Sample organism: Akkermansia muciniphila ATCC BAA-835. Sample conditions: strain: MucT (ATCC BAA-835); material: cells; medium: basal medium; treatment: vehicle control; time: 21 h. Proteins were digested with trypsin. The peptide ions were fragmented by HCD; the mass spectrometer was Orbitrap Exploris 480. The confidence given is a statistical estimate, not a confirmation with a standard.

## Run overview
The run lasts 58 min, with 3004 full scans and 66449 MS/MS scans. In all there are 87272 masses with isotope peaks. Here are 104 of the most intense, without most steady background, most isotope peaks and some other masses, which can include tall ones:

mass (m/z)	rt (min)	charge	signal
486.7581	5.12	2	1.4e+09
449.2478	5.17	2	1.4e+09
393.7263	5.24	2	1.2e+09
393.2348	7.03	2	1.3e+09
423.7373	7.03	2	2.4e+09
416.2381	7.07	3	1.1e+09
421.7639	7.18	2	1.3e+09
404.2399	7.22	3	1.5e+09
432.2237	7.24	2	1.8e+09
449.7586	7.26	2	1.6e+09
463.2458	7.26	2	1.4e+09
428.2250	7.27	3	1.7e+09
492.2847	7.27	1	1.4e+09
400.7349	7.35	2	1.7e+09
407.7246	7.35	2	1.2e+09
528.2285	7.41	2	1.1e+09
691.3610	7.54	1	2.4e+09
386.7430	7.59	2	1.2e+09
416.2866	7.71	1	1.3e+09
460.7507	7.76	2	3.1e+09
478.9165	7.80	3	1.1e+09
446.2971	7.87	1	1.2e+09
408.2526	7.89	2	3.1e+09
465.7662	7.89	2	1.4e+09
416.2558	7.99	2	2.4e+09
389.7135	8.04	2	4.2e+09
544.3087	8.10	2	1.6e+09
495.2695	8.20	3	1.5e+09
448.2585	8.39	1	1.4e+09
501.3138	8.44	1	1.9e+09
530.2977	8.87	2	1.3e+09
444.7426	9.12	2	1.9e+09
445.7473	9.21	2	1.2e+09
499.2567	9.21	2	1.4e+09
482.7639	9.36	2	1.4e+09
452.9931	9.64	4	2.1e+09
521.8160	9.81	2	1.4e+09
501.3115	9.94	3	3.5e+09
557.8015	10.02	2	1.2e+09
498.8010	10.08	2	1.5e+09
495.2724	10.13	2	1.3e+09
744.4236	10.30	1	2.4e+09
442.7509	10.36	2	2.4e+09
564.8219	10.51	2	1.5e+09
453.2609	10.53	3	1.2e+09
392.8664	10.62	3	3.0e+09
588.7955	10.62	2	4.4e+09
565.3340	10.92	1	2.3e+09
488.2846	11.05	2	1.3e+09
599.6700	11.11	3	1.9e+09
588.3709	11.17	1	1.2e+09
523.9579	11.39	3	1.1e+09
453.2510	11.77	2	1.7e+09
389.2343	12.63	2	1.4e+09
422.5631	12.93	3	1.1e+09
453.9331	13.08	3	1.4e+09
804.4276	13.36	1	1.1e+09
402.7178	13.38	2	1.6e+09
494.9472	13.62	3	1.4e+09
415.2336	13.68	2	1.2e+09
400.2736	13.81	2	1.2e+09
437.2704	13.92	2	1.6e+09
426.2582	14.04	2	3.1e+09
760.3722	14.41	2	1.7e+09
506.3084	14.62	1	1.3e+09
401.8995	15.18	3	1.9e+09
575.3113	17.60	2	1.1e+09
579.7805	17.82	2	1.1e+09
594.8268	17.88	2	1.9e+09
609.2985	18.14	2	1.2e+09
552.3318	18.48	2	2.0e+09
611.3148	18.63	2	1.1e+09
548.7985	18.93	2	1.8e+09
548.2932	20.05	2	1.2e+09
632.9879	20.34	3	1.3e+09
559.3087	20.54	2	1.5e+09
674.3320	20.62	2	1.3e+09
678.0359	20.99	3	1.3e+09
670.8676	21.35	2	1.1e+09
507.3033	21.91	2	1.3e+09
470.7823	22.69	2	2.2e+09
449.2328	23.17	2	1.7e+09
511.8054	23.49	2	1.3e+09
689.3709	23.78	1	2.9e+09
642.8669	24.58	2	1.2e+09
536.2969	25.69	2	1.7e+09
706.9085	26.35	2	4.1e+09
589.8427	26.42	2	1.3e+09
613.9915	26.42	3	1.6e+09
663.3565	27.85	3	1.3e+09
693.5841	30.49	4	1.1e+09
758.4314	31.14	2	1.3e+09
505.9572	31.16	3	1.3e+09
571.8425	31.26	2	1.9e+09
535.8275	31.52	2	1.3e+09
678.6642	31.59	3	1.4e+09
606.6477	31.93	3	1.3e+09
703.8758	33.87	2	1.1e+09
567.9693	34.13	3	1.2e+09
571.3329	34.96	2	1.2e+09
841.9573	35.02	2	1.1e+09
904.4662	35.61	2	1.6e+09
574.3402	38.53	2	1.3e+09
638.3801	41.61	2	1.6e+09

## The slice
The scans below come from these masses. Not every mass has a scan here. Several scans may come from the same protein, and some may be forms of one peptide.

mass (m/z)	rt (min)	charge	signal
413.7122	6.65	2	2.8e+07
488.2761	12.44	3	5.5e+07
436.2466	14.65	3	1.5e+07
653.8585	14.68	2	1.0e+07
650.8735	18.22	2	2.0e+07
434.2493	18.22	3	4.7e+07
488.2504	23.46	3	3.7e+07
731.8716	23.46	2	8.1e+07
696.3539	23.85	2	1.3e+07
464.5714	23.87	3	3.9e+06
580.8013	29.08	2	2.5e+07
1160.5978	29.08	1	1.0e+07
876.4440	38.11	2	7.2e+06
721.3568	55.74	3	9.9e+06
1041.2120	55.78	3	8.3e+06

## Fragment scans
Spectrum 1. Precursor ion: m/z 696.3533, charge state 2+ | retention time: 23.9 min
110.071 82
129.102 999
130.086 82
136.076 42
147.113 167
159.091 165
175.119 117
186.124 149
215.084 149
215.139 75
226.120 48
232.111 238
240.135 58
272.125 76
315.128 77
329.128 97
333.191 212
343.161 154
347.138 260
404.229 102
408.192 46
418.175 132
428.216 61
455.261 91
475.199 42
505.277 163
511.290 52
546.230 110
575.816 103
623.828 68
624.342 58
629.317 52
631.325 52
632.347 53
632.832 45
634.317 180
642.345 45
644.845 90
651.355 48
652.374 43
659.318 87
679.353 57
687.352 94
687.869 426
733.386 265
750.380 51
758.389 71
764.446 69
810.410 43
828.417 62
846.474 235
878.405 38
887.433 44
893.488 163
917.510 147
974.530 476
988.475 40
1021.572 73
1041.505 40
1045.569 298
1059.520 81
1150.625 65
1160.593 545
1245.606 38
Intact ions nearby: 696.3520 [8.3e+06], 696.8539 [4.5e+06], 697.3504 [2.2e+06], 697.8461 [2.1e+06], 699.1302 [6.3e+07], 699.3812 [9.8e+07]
Identified fragments: 147.11 (y1) | 333.19 (y2) | 404.23 (y3) | 505.28 (y4) | 634.32 (y5) | 733.39 (y6) | 846.47 (y7) | 917.51 (y8) | 974.53 (y9) | 1045.57 (y10) | 1160.59 (y11) | 644.85 (y12^2) | 232.11 (b2) | 347.14 (b3) | 418.18 (b4) | 475.20 (b5) | 546.23 (b6) | 659.32 (b7) | 758.39 (b8) | 887.43 (b9) | 988.48 (b10) | 1059.52 (b11) | 1245.61 (b12) | 129.10 (y1-H2O) | 130.09 (y1-NH3) | 215.08 (b2-NH3) | 329.13 (b3-H2O) | 1041.51 (b11-H2O) | 631.33 (a7) | 687.35 (prec-H2O^2) | 315.13 (internal DAGA) | 159.09 (Imm-W)
Leading candidate: CKDAGAIVETAWK [0.99]

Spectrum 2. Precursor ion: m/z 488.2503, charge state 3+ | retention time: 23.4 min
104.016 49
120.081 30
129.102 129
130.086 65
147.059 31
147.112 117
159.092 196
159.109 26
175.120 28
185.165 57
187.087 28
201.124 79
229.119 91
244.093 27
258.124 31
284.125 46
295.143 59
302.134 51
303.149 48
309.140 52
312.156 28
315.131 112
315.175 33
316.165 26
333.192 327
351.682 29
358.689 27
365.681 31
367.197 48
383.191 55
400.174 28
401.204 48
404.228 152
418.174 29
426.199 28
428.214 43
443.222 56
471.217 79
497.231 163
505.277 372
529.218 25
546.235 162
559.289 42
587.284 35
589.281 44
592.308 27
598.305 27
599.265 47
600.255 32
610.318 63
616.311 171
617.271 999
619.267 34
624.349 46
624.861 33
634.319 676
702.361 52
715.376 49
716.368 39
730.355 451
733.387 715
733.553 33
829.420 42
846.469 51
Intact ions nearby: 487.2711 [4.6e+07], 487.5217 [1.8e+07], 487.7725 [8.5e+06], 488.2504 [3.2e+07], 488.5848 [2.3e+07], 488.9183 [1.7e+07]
Against scan 1, the neutral mass is about 71.04 Da heavier. The peaks in common include scan 1's y1, y2, y3, y4, y5, y6 and y7. Moved by the same mass: that scan's b2 to 303.15, b3 to 418.17, b5 to 546.24, b6 to 617.27, b7 to 730.36.
Identified fragments: 147.11 (y1) | 333.19 (y2) | 404.23 (y3) | 505.28 (y4) | 634.32 (y5) | 733.39 (y6) | 367.20 (y6^2) | 846.47 (y7) | 303.15 (b2) | 418.17 (b3) | 546.24 (b5) | 617.27 (b6) | 309.14 (b6^2) | 730.36 (b7) | 365.68 (b7^2) | 829.42 (b8) | 129.10 (y1-H2O) | 130.09 (y1-NH3) | 316.17 (y2-NH3) | 616.31 (y5-H2O) | 715.38 (y6-H2O) | 716.37 (y6-NH3) | 599.27 (b6-H2O) | 147.06 (a1) | 702.36 (a7) | 201.12 (internal VE-CO) | 229.12 (internal VE) | 244.09 (internal DAG) | 258.12 (internal AW) | 284.13 (internal ETA-H2O) | 302.13 (internal ETA) | 315.13 (internal DAGA) | 401.20 (internal VETA) | 159.09 (Imm-W)
Leading candidate: C(pam)KDAGAIVETAWK [0.75]

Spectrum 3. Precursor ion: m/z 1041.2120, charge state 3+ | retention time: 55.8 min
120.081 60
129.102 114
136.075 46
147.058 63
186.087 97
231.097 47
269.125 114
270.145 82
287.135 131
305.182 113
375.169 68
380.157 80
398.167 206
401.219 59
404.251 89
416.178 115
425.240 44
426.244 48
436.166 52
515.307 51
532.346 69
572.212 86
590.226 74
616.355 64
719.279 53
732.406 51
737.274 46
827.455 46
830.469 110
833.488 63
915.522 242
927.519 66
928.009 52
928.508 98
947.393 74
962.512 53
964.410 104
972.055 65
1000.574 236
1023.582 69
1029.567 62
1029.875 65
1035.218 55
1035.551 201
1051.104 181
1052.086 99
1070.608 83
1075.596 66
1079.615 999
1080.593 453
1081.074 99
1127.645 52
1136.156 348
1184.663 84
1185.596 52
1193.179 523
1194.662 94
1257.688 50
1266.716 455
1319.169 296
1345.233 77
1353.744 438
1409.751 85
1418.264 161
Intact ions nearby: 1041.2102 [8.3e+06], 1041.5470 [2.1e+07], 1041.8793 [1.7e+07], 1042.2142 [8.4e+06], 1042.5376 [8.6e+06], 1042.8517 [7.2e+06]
Identified fragments: 305.18 (y3) | 404.25 (y4) | 532.35 (y5) | 833.49 (y8) | 962.51 (y9) | 1075.60 (y10) | 830.47 (y15^2) | 915.52 (y17^2) | 972.06 (y18^2) | 1000.57 (y19^2) | 1051.10 (y20^2) | 1079.62 (y21^2) | 1136.16 (y22^2) | 1193.18 (y23^2) | 1266.72 (y24^2) | 1353.74 (y25^2) | 1418.26 (y26^2) | 186.09 (b3) | 287.14 (b4) | 416.18 (b5) | 590.23 (b6) | 964.41 (b9) | 129.10 (y1-H2O) | 1070.61 (y21-H2O^2) | 1127.65 (y22-NH3^2) | 1184.66 (y23-NH3^2) | 1257.69 (y24-H2O^2) | 1345.23 (y25-NH3^2) | 1409.75 (y26-NH3^2) | 269.13 (b4-H2O) | 398.17 (b5-H2O) | 572.21 (b6-H2O) | 719.28 (b7-H2O) | 947.39 (b9-NH3) | 1035.22 (prec-H2O^3) | 1035.55 (prec-NH3^3) | 231.10 (internal TE) | 436.17 (internal C(pam)FN) | 120.08 (Imm-F)
Leading candidate: GGATEC(pam)FNLGTGLGLSVREILETAEKVTGK [0.90]

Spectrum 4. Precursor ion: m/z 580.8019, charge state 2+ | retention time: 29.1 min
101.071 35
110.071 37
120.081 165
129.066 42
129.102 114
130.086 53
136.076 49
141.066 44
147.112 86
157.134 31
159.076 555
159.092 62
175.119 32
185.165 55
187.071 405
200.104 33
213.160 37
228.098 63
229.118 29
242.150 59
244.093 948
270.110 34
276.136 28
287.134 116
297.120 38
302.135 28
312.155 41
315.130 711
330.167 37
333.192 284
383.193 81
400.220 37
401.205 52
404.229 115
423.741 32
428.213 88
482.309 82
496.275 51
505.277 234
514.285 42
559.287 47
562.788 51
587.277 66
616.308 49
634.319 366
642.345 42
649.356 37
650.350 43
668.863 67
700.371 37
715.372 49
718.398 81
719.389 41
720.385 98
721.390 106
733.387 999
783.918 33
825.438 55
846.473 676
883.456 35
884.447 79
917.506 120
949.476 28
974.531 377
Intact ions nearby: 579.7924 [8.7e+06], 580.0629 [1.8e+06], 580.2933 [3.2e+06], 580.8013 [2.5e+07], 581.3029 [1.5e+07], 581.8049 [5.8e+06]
Compared with scan 1, this peptide measures about 231.10 Da lighter. The peaks in common include that scan's y2, y3, y4, y5, y6, y7, y8 and y9. Shifted by that mass: scan 1's b4 to 187.07 (b2 here), b5 to 244.09 (b3 here), b6 to 315.13 (b4 here), b7 to 428.21 (b5 here).
Identified fragments: 147.11 (y1) | 333.19 (y2) | 404.23 (y3) | 505.28 (y4) | 634.32 (y5) | 733.39 (y6) | 846.47 (y7) | 423.74 (y7^2) | 917.51 (y8) | 974.53 (y9) | 187.07 (b2) | 244.09 (b3) | 315.13 (b4) | 428.21 (b5) | 129.10 (y1-H2O) | 130.09 (y1-NH3) | 616.31 (y5-H2O) | 715.37 (y6-H2O) | 514.29 (y10-H2O^2) | 297.12 (b4-H2O) | 159.08 (a2) | 287.13 (a4) | 400.22 (a5) | 101.07 (internal AG-CO) | 129.07 (internal AG) | 185.17 (internal IV-CO) | 200.10 (internal AGA) | 213.16 (internal IV) | 229.12 (internal VE) | 242.15 (internal GAI) | 302.14 (internal ETA) | 312.16 (internal VET-H2O) | 330.17 (internal VET) | 401.21 (internal VETA) | 159.09 (Imm-W)
Leading candidate: DAGAIVETAWK [0.99]

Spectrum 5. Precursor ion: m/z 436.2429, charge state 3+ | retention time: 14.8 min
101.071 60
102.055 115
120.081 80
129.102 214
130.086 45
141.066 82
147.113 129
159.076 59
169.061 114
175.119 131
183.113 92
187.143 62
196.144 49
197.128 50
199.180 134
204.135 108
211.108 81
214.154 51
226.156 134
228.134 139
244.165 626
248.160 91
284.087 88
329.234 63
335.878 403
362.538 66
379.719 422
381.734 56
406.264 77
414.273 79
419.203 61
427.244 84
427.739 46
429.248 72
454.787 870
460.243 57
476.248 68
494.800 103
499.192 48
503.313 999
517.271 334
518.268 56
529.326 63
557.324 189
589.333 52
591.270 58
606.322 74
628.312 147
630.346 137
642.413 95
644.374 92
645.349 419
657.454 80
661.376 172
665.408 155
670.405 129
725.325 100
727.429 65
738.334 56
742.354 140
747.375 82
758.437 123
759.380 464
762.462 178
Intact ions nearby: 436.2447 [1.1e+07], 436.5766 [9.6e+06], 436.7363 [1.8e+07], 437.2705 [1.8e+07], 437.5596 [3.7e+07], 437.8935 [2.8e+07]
Identified fragments: 147.11 (y1) | 244.17 (y2) | 429.25 (y4) | 406.26 (y7^2) | 454.79 (y8^2) | 503.31 (y9^2) | 335.88 (y9^3) | 589.33 (y11^2) | 129.10 (y1-H2O) | 130.09 (y1-NH3) | 226.16 (y2-H2O) | 494.80 (y9-NH3^2) | 169.06 (b2-H2O) | 284.09 (b3-H2O) | 747.38 (b7-H2O) | 102.06 (a1) | 159.08 (a2) | 665.41 (internal PRLIAN)
Leading candidate: EGDPPRLIANPK [0.99]

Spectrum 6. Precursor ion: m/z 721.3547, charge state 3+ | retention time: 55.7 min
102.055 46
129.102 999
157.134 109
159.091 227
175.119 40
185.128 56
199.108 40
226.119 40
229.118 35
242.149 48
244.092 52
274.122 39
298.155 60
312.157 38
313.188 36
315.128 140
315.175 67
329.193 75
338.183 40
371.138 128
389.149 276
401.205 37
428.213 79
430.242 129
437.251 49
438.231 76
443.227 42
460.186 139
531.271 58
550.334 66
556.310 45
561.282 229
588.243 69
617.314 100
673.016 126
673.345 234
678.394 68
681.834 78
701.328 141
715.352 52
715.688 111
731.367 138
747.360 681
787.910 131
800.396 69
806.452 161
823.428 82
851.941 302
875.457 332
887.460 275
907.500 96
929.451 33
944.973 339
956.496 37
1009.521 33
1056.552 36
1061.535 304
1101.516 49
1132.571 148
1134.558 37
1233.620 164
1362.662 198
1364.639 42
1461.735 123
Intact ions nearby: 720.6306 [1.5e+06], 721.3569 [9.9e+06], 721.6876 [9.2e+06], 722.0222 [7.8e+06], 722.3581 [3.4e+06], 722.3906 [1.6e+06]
Identified fragments: 175.12 (y1) | 329.19 (y3) | 430.24 (y4) | 561.28 (y5) | 747.36 (y6) | 875.46 (y7) | 438.23 (y7^2) | 1061.54 (y8) | 531.27 (y8^2) | 1132.57 (y9) | 1233.62 (y10) | 617.31 (y10^2) | 1362.66 (y11) | 681.83 (y11^2) | 1461.74 (y12) | 731.37 (y12^2) | 787.91 (y13^2) | 823.43 (y14^2) | 851.94 (y15^2) | 887.46 (y16^2) | 944.97 (y17^2) | 274.12 (b2) | 389.15 (b3) | 460.19 (b4) | 588.24 (b6) | 701.33 (b7) | 800.40 (b8) | 1101.52 (b11) | 371.14 (b3-H2O) | 715.35 (prec-H2O^3) | 229.12 (internal VE) | 242.15 (internal GAI) | 244.09 (internal DAG) | 313.19 (internal AGAI) | 315.13 (internal DAGA) | 102.06 (Imm-E) | 159.09 (Imm-W) | 715.69 (prec-H2O^3 iso1)
Leading candidate: CK(ac)DAGAIVETAWKWMTGPR [0.85]; else (ac)-CKDAGAIVETAWKWMTGPR [0.15]
Looks chimeric with: AIDTLKLEGDEATGAQIVYR (3+, m/z 721.72): 185.13 (b2) | 338.18 (y2) | 401.21 (b4) | 437.25 (y3) | 550.33 (y4) | 678.39 (y5) | 806.45 (y7) | 907.50 (y8) | 1056.55 (b10)

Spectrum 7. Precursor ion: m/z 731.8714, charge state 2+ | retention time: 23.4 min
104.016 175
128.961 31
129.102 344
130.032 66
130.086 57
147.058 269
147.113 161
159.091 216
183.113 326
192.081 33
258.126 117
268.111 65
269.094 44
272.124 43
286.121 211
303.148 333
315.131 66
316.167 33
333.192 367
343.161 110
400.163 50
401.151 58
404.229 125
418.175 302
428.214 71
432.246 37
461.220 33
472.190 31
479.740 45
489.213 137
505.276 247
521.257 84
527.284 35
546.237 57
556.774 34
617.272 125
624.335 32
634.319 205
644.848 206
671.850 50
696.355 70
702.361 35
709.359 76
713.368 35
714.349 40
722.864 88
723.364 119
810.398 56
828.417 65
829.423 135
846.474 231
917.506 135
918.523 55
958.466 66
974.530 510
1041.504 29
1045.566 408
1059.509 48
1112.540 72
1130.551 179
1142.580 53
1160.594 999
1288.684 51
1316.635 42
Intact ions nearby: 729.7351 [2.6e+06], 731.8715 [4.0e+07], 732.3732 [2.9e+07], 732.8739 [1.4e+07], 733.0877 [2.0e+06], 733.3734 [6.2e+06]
Against scan 1, this peptide measures about 71.04 Da heavier. Recurring here: that scan's y4, y5, y7, y8, y9, y10, y11 and y12^2. Shifted by that mass: scan 1's b2 to 303.15, b3 to 418.18, b4 to 489.21, b5 to 546.24, b6 to 617.27.
Identified fragments: 147.11 (y1) | 333.19 (y2) | 404.23 (y3) | 505.28 (y4) | 634.32 (y5) | 846.47 (y7) | 917.51 (y8) | 974.53 (y9) | 1045.57 (y10) | 1160.59 (y11) | 1288.68 (y12) | 644.85 (y12^2) | 303.15 (b2) | 418.18 (b3) | 489.21 (b4) | 546.24 (b5) | 617.27 (b6) | 829.42 (b8) | 958.47 (b9) | 479.74 (b9^2) | 1059.51 (b10) | 1130.55 (b11) | 1316.64 (b12) | 129.10 (y1-H2O) | 130.09 (y1-NH3) | 316.17 (y2-NH3) | 1142.58 (y11-H2O) | 286.12 (b2-NH3) | 400.16 (b3-H2O) | 401.15 (b3-NH3) | 472.19 (b4-NH3) | 1041.50 (b10-H2O) | 521.26 (b10-H2O^2) | 1112.54 (b11-H2O) | 556.77 (b11-H2O^2) | 147.06 (a1) | 461.22 (a4) | 722.86 (prec-H2O^2) | 723.36 (prec-NH3^2) | 315.13 (internal DAGA) | 159.09 (Imm-W)
Leading candidate: C(pam)KDAGAIVETAWK [0.90]

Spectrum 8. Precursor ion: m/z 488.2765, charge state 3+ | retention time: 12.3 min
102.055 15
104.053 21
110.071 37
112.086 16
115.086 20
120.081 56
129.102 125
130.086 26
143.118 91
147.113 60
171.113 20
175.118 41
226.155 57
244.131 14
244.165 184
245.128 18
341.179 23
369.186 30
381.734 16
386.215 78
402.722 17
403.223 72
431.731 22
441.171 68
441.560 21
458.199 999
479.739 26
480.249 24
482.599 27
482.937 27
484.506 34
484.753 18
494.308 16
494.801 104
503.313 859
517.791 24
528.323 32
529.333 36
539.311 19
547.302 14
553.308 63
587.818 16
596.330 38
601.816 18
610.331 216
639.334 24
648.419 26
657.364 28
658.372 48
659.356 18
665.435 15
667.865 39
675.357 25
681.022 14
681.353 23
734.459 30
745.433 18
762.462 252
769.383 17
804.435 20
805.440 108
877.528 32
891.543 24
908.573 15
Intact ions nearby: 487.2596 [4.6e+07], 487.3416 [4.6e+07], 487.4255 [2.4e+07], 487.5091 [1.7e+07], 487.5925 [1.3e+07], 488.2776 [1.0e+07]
Compared with scan 5, the neutral mass is about 156.10 Da heavier. Shared peaks include that scan's y1, y2 and y9^2.
Identified fragments: 147.11 (y1) | 244.17 (y2) | 908.57 (y8) | 503.31 (y9^2) | 458.20 (b4) | 517.79 (b9^2) | 553.31 (b10^2) | 610.33 (b11^2) | 129.10 (y1-H2O) | 130.09 (y1-NH3) | 226.16 (y2-H2O) | 341.18 (y3-NH3) | 891.54 (y8-NH3) | 494.80 (y9-NH3^2) | 441.17 (b4-NH3) | 601.82 (b11-NH3^2) | 482.60 (prec-NH3^3) | 648.42 (internal PPRLIA) | 102.06 (Imm-E) | 112.09 (Imm-R-NH3) | 482.94 (prec-NH3^3 iso1)
Leading candidate: REGDPPRLIANPK [0.99]

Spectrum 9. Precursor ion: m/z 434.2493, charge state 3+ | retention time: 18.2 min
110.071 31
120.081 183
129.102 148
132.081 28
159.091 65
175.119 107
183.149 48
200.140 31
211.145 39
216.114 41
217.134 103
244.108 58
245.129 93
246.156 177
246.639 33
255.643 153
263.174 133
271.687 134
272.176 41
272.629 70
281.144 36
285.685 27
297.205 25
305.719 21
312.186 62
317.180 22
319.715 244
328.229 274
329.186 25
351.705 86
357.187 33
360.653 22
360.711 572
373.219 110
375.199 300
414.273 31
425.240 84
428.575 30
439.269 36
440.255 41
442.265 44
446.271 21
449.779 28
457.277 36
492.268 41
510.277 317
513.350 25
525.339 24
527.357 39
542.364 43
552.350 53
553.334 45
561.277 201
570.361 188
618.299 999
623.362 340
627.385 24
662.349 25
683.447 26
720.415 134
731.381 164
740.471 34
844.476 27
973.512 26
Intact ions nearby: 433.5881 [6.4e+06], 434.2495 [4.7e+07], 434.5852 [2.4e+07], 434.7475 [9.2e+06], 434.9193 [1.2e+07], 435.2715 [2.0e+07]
Identified fragments: 175.12 (y1) | 246.16 (y2) | 375.20 (y3) | 561.28 (y4) | 281.14 (y4^2) | 618.30 (y5) | 731.38 (y6) | 844.48 (y7) | 973.51 (y8) | 200.14 (b2) | 328.23 (b3) | 457.28 (b4) | 570.36 (b5) | 285.69 (b5^2) | 683.45 (b6) | 740.47 (b7) | 357.19 (y3-H2O) | 272.63 (y4-NH3^2) | 439.27 (b4-H2O) | 440.26 (b4-NH3) | 552.35 (b5-H2O) | 553.33 (b5-NH3) | 542.36 (a5) | 428.58 (prec-NH3^3) | 216.11 (internal GW-CO) | 244.11 (internal GW) | 442.27 (internal AKEI) | 159.09 (Imm-W)
Leading candidate: KAKEILGWEAR [0.99]

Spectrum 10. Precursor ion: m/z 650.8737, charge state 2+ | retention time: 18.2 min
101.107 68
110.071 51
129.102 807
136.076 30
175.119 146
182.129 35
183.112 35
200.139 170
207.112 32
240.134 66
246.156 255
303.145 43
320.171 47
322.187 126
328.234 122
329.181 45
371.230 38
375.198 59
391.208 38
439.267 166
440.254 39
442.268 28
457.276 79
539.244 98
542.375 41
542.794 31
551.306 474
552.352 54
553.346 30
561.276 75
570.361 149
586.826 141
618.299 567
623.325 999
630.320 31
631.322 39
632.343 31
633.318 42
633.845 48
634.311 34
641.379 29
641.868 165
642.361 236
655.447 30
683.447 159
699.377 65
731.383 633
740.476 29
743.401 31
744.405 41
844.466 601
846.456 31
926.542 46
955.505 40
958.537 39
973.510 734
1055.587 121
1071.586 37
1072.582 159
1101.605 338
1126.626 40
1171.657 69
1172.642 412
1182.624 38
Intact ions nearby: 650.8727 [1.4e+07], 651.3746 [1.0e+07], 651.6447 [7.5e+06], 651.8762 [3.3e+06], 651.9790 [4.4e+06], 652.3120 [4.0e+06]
Same neutral mass as scan 9, in a different charge state and at about the same time. The peaks in common include scan 9's y1, y2, y3, y4, y5, y6, y7 and y8.
Identified fragments: 175.12 (y1) | 246.16 (y2) | 375.20 (y3) | 561.28 (y4) | 618.30 (y5) | 731.38 (y6) | 844.47 (y7) | 973.51 (y8) | 1101.61 (y9) | 551.31 (y9^2) | 1172.64 (y10) | 586.83 (y10^2) | 200.14 (b2) | 328.23 (b3) | 457.28 (b4) | 570.36 (b5) | 683.45 (b6) | 926.54 (b8) | 1055.59 (b9) | 1126.63 (b10) | 955.51 (y8-H2O) | 542.79 (y9-NH3^2) | 182.13 (b2-H2O) | 183.11 (b2-NH3) | 439.27 (b4-H2O) | 440.25 (b4-NH3) | 552.35 (b5-H2O) | 101.11 (a1) | 655.45 (a6) | 641.87 (prec-H2O^2) | 642.36 (prec-NH3^2) | 329.18 (internal AKE) | 371.23 (internal KEI) | 442.27 (internal AKEI)
Leading candidate: KAKEILGWEAR [0.99]

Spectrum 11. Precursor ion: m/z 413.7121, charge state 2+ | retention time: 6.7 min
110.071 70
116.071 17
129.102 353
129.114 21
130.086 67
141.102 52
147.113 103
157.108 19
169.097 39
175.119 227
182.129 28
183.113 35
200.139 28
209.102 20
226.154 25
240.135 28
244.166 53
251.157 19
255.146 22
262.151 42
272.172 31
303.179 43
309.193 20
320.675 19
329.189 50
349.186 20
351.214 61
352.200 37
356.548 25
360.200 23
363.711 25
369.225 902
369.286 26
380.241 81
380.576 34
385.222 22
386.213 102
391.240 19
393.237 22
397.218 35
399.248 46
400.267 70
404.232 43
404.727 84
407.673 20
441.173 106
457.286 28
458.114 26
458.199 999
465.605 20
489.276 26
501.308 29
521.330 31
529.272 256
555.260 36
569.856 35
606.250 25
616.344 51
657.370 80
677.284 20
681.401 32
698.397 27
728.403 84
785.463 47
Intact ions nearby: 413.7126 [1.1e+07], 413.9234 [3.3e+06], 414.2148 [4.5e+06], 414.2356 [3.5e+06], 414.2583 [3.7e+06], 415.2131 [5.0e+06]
Identified fragments: 175.12 (y1) | 272.17 (y2) | 369.23 (y3) | 458.20 (b4) | 157.11 (y1-H2O) | 255.15 (y2-NH3) | 351.21 (y3-H2O) | 352.20 (y3-NH3) | 441.17 (b4-NH3) | 129.11 (a1)
Leading candidate: REGDPPR [0.95]

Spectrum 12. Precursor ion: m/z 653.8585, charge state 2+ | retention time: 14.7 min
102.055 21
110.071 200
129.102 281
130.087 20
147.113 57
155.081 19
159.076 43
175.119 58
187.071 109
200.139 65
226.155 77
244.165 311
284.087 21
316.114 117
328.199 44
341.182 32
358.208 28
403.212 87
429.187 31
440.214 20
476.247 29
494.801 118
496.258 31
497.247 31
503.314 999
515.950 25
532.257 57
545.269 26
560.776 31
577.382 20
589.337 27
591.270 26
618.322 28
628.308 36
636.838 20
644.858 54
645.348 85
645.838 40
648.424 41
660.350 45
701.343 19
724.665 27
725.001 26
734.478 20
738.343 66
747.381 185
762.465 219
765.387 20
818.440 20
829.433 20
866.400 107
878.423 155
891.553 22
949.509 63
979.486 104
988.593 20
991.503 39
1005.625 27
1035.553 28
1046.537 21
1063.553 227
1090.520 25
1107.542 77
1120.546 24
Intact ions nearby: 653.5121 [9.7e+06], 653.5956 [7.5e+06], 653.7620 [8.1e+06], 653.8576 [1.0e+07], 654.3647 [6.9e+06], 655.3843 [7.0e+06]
Same neutral mass as scan 5, in a different charge state and at about the same time. Recurring here: that scan's y1, y2, y9^2 and y11^2.
Identified fragments: 147.11 (y1) | 244.17 (y2) | 358.21 (y3) | 1005.63 (y9) | 503.31 (y9^2) | 589.34 (y11^2) | 187.07 (b2) | 765.39 (b7) | 949.51 (b9) | 1063.55 (b10) | 129.10 (y1-H2O) | 130.09 (y1-NH3) | 226.16 (y2-H2O) | 341.18 (y3-NH3) | 988.59 (y9-NH3) | 494.80 (y9-NH3^2) | 284.09 (b3-H2O) | 747.38 (b7-H2O) | 102.06 (a1) | 159.08 (a2) | 1035.55 (a10) | 644.86 (prec-H2O^2) | 645.35 (prec-NH3^2) | 577.38 (internal PPRLI)
Leading candidate: EGDPPRLIANPK [0.99]
Looks chimeric with: AKQIQFDETAR (2+, m/z 653.84): 175.12 (y1) | 200.14 (b2) | 328.20 (b3) | 476.25 (y4) | 591.27 (y5) | 738.34 (y6) | 866.40 (y7) | 979.49 (y8) | 1107.54 (y9)

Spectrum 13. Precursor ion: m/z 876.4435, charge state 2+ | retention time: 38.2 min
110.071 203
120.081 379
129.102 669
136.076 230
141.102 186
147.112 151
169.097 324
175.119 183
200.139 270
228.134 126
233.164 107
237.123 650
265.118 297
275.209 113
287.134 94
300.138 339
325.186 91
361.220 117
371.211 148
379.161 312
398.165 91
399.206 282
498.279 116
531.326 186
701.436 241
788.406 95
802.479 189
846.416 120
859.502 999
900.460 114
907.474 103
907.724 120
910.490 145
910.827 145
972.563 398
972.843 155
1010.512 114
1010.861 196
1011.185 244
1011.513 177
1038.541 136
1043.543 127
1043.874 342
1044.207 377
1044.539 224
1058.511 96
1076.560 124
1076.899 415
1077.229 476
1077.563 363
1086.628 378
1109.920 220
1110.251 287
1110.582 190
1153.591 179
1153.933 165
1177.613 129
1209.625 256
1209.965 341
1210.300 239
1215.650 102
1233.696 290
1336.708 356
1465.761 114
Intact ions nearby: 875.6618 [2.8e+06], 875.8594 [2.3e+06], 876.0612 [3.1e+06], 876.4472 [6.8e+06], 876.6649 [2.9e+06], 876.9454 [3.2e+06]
Identified fragments: 175.12 (y1) | 361.22 (y3) | 531.33 (y5) | 701.44 (y7) | 802.48 (y8) | 859.50 (y9) | 1086.63 (y11) | 1233.70 (y12) | 1336.71 (y13) | 1465.76 (y14) | 287.13 (b4) | 398.17 (b5-H2O) | 228.13 (internal GLG) | 120.08 (Imm-F)
Leading candidate: GGATECFNLGTGLGLSVR [0.99]

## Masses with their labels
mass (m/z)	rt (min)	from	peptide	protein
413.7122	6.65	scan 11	REGDPPR	UDP-glucose 4-epimerase (B2UR66)
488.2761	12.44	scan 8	REGDPPRLIANPK	UDP-glucose 4-epimerase (B2UR66)
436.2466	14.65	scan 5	EGDPPRLIANPK	UDP-glucose 4-epimerase (B2UR66)
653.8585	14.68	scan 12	EGDPPRLIANPK	UDP-glucose 4-epimerase (B2UR66)
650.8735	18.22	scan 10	KAKEILGWEAR	UDP-glucose 4-epimerase (B2UR66)
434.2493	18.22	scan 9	KAKEILGWEAR	UDP-glucose 4-epimerase (B2UR66)
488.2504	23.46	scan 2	C(pam)KDAGAIVETAWK (uncertain)	UDP-glucose 4-epimerase (B2UR66), if the peptide is right
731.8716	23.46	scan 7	C(pam)KDAGAIVETAWK	UDP-glucose 4-epimerase (B2UR66)
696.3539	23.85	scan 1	CKDAGAIVETAWK	UDP-glucose 4-epimerase (B2UR66)
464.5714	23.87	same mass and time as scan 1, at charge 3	CKDAGAIVETAWK	UDP-glucose 4-epimerase (B2UR66)
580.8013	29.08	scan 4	DAGAIVETAWK	UDP-glucose 4-epimerase (B2UR66)
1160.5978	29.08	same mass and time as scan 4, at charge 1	DAGAIVETAWK	UDP-glucose 4-epimerase (B2UR66)
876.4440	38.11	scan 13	GGATECFNLGTGLGLSVR	UDP-glucose 4-epimerase (B2UR66)
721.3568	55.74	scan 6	CK(ac)DAGAIVETAWKWMTGPR (site uncertain)	UDP-glucose 4-epimerase (B2UR66)
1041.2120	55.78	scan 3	GGATEC(pam)FNLGTGLGLSVREILETAEKVTGK	UDP-glucose 4-epimerase (B2UR66)

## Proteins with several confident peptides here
- Scans 1, 3, 4, 5, 6, 7, 8, 9, 10, 11, 12 and 13: 9 peptides of UDP-glucose 4-epimerase (Amuc_1125, B2UR66). These scans cover residues 244-273 and 283-325 of its 329 residues. Scan 2 may belong here too.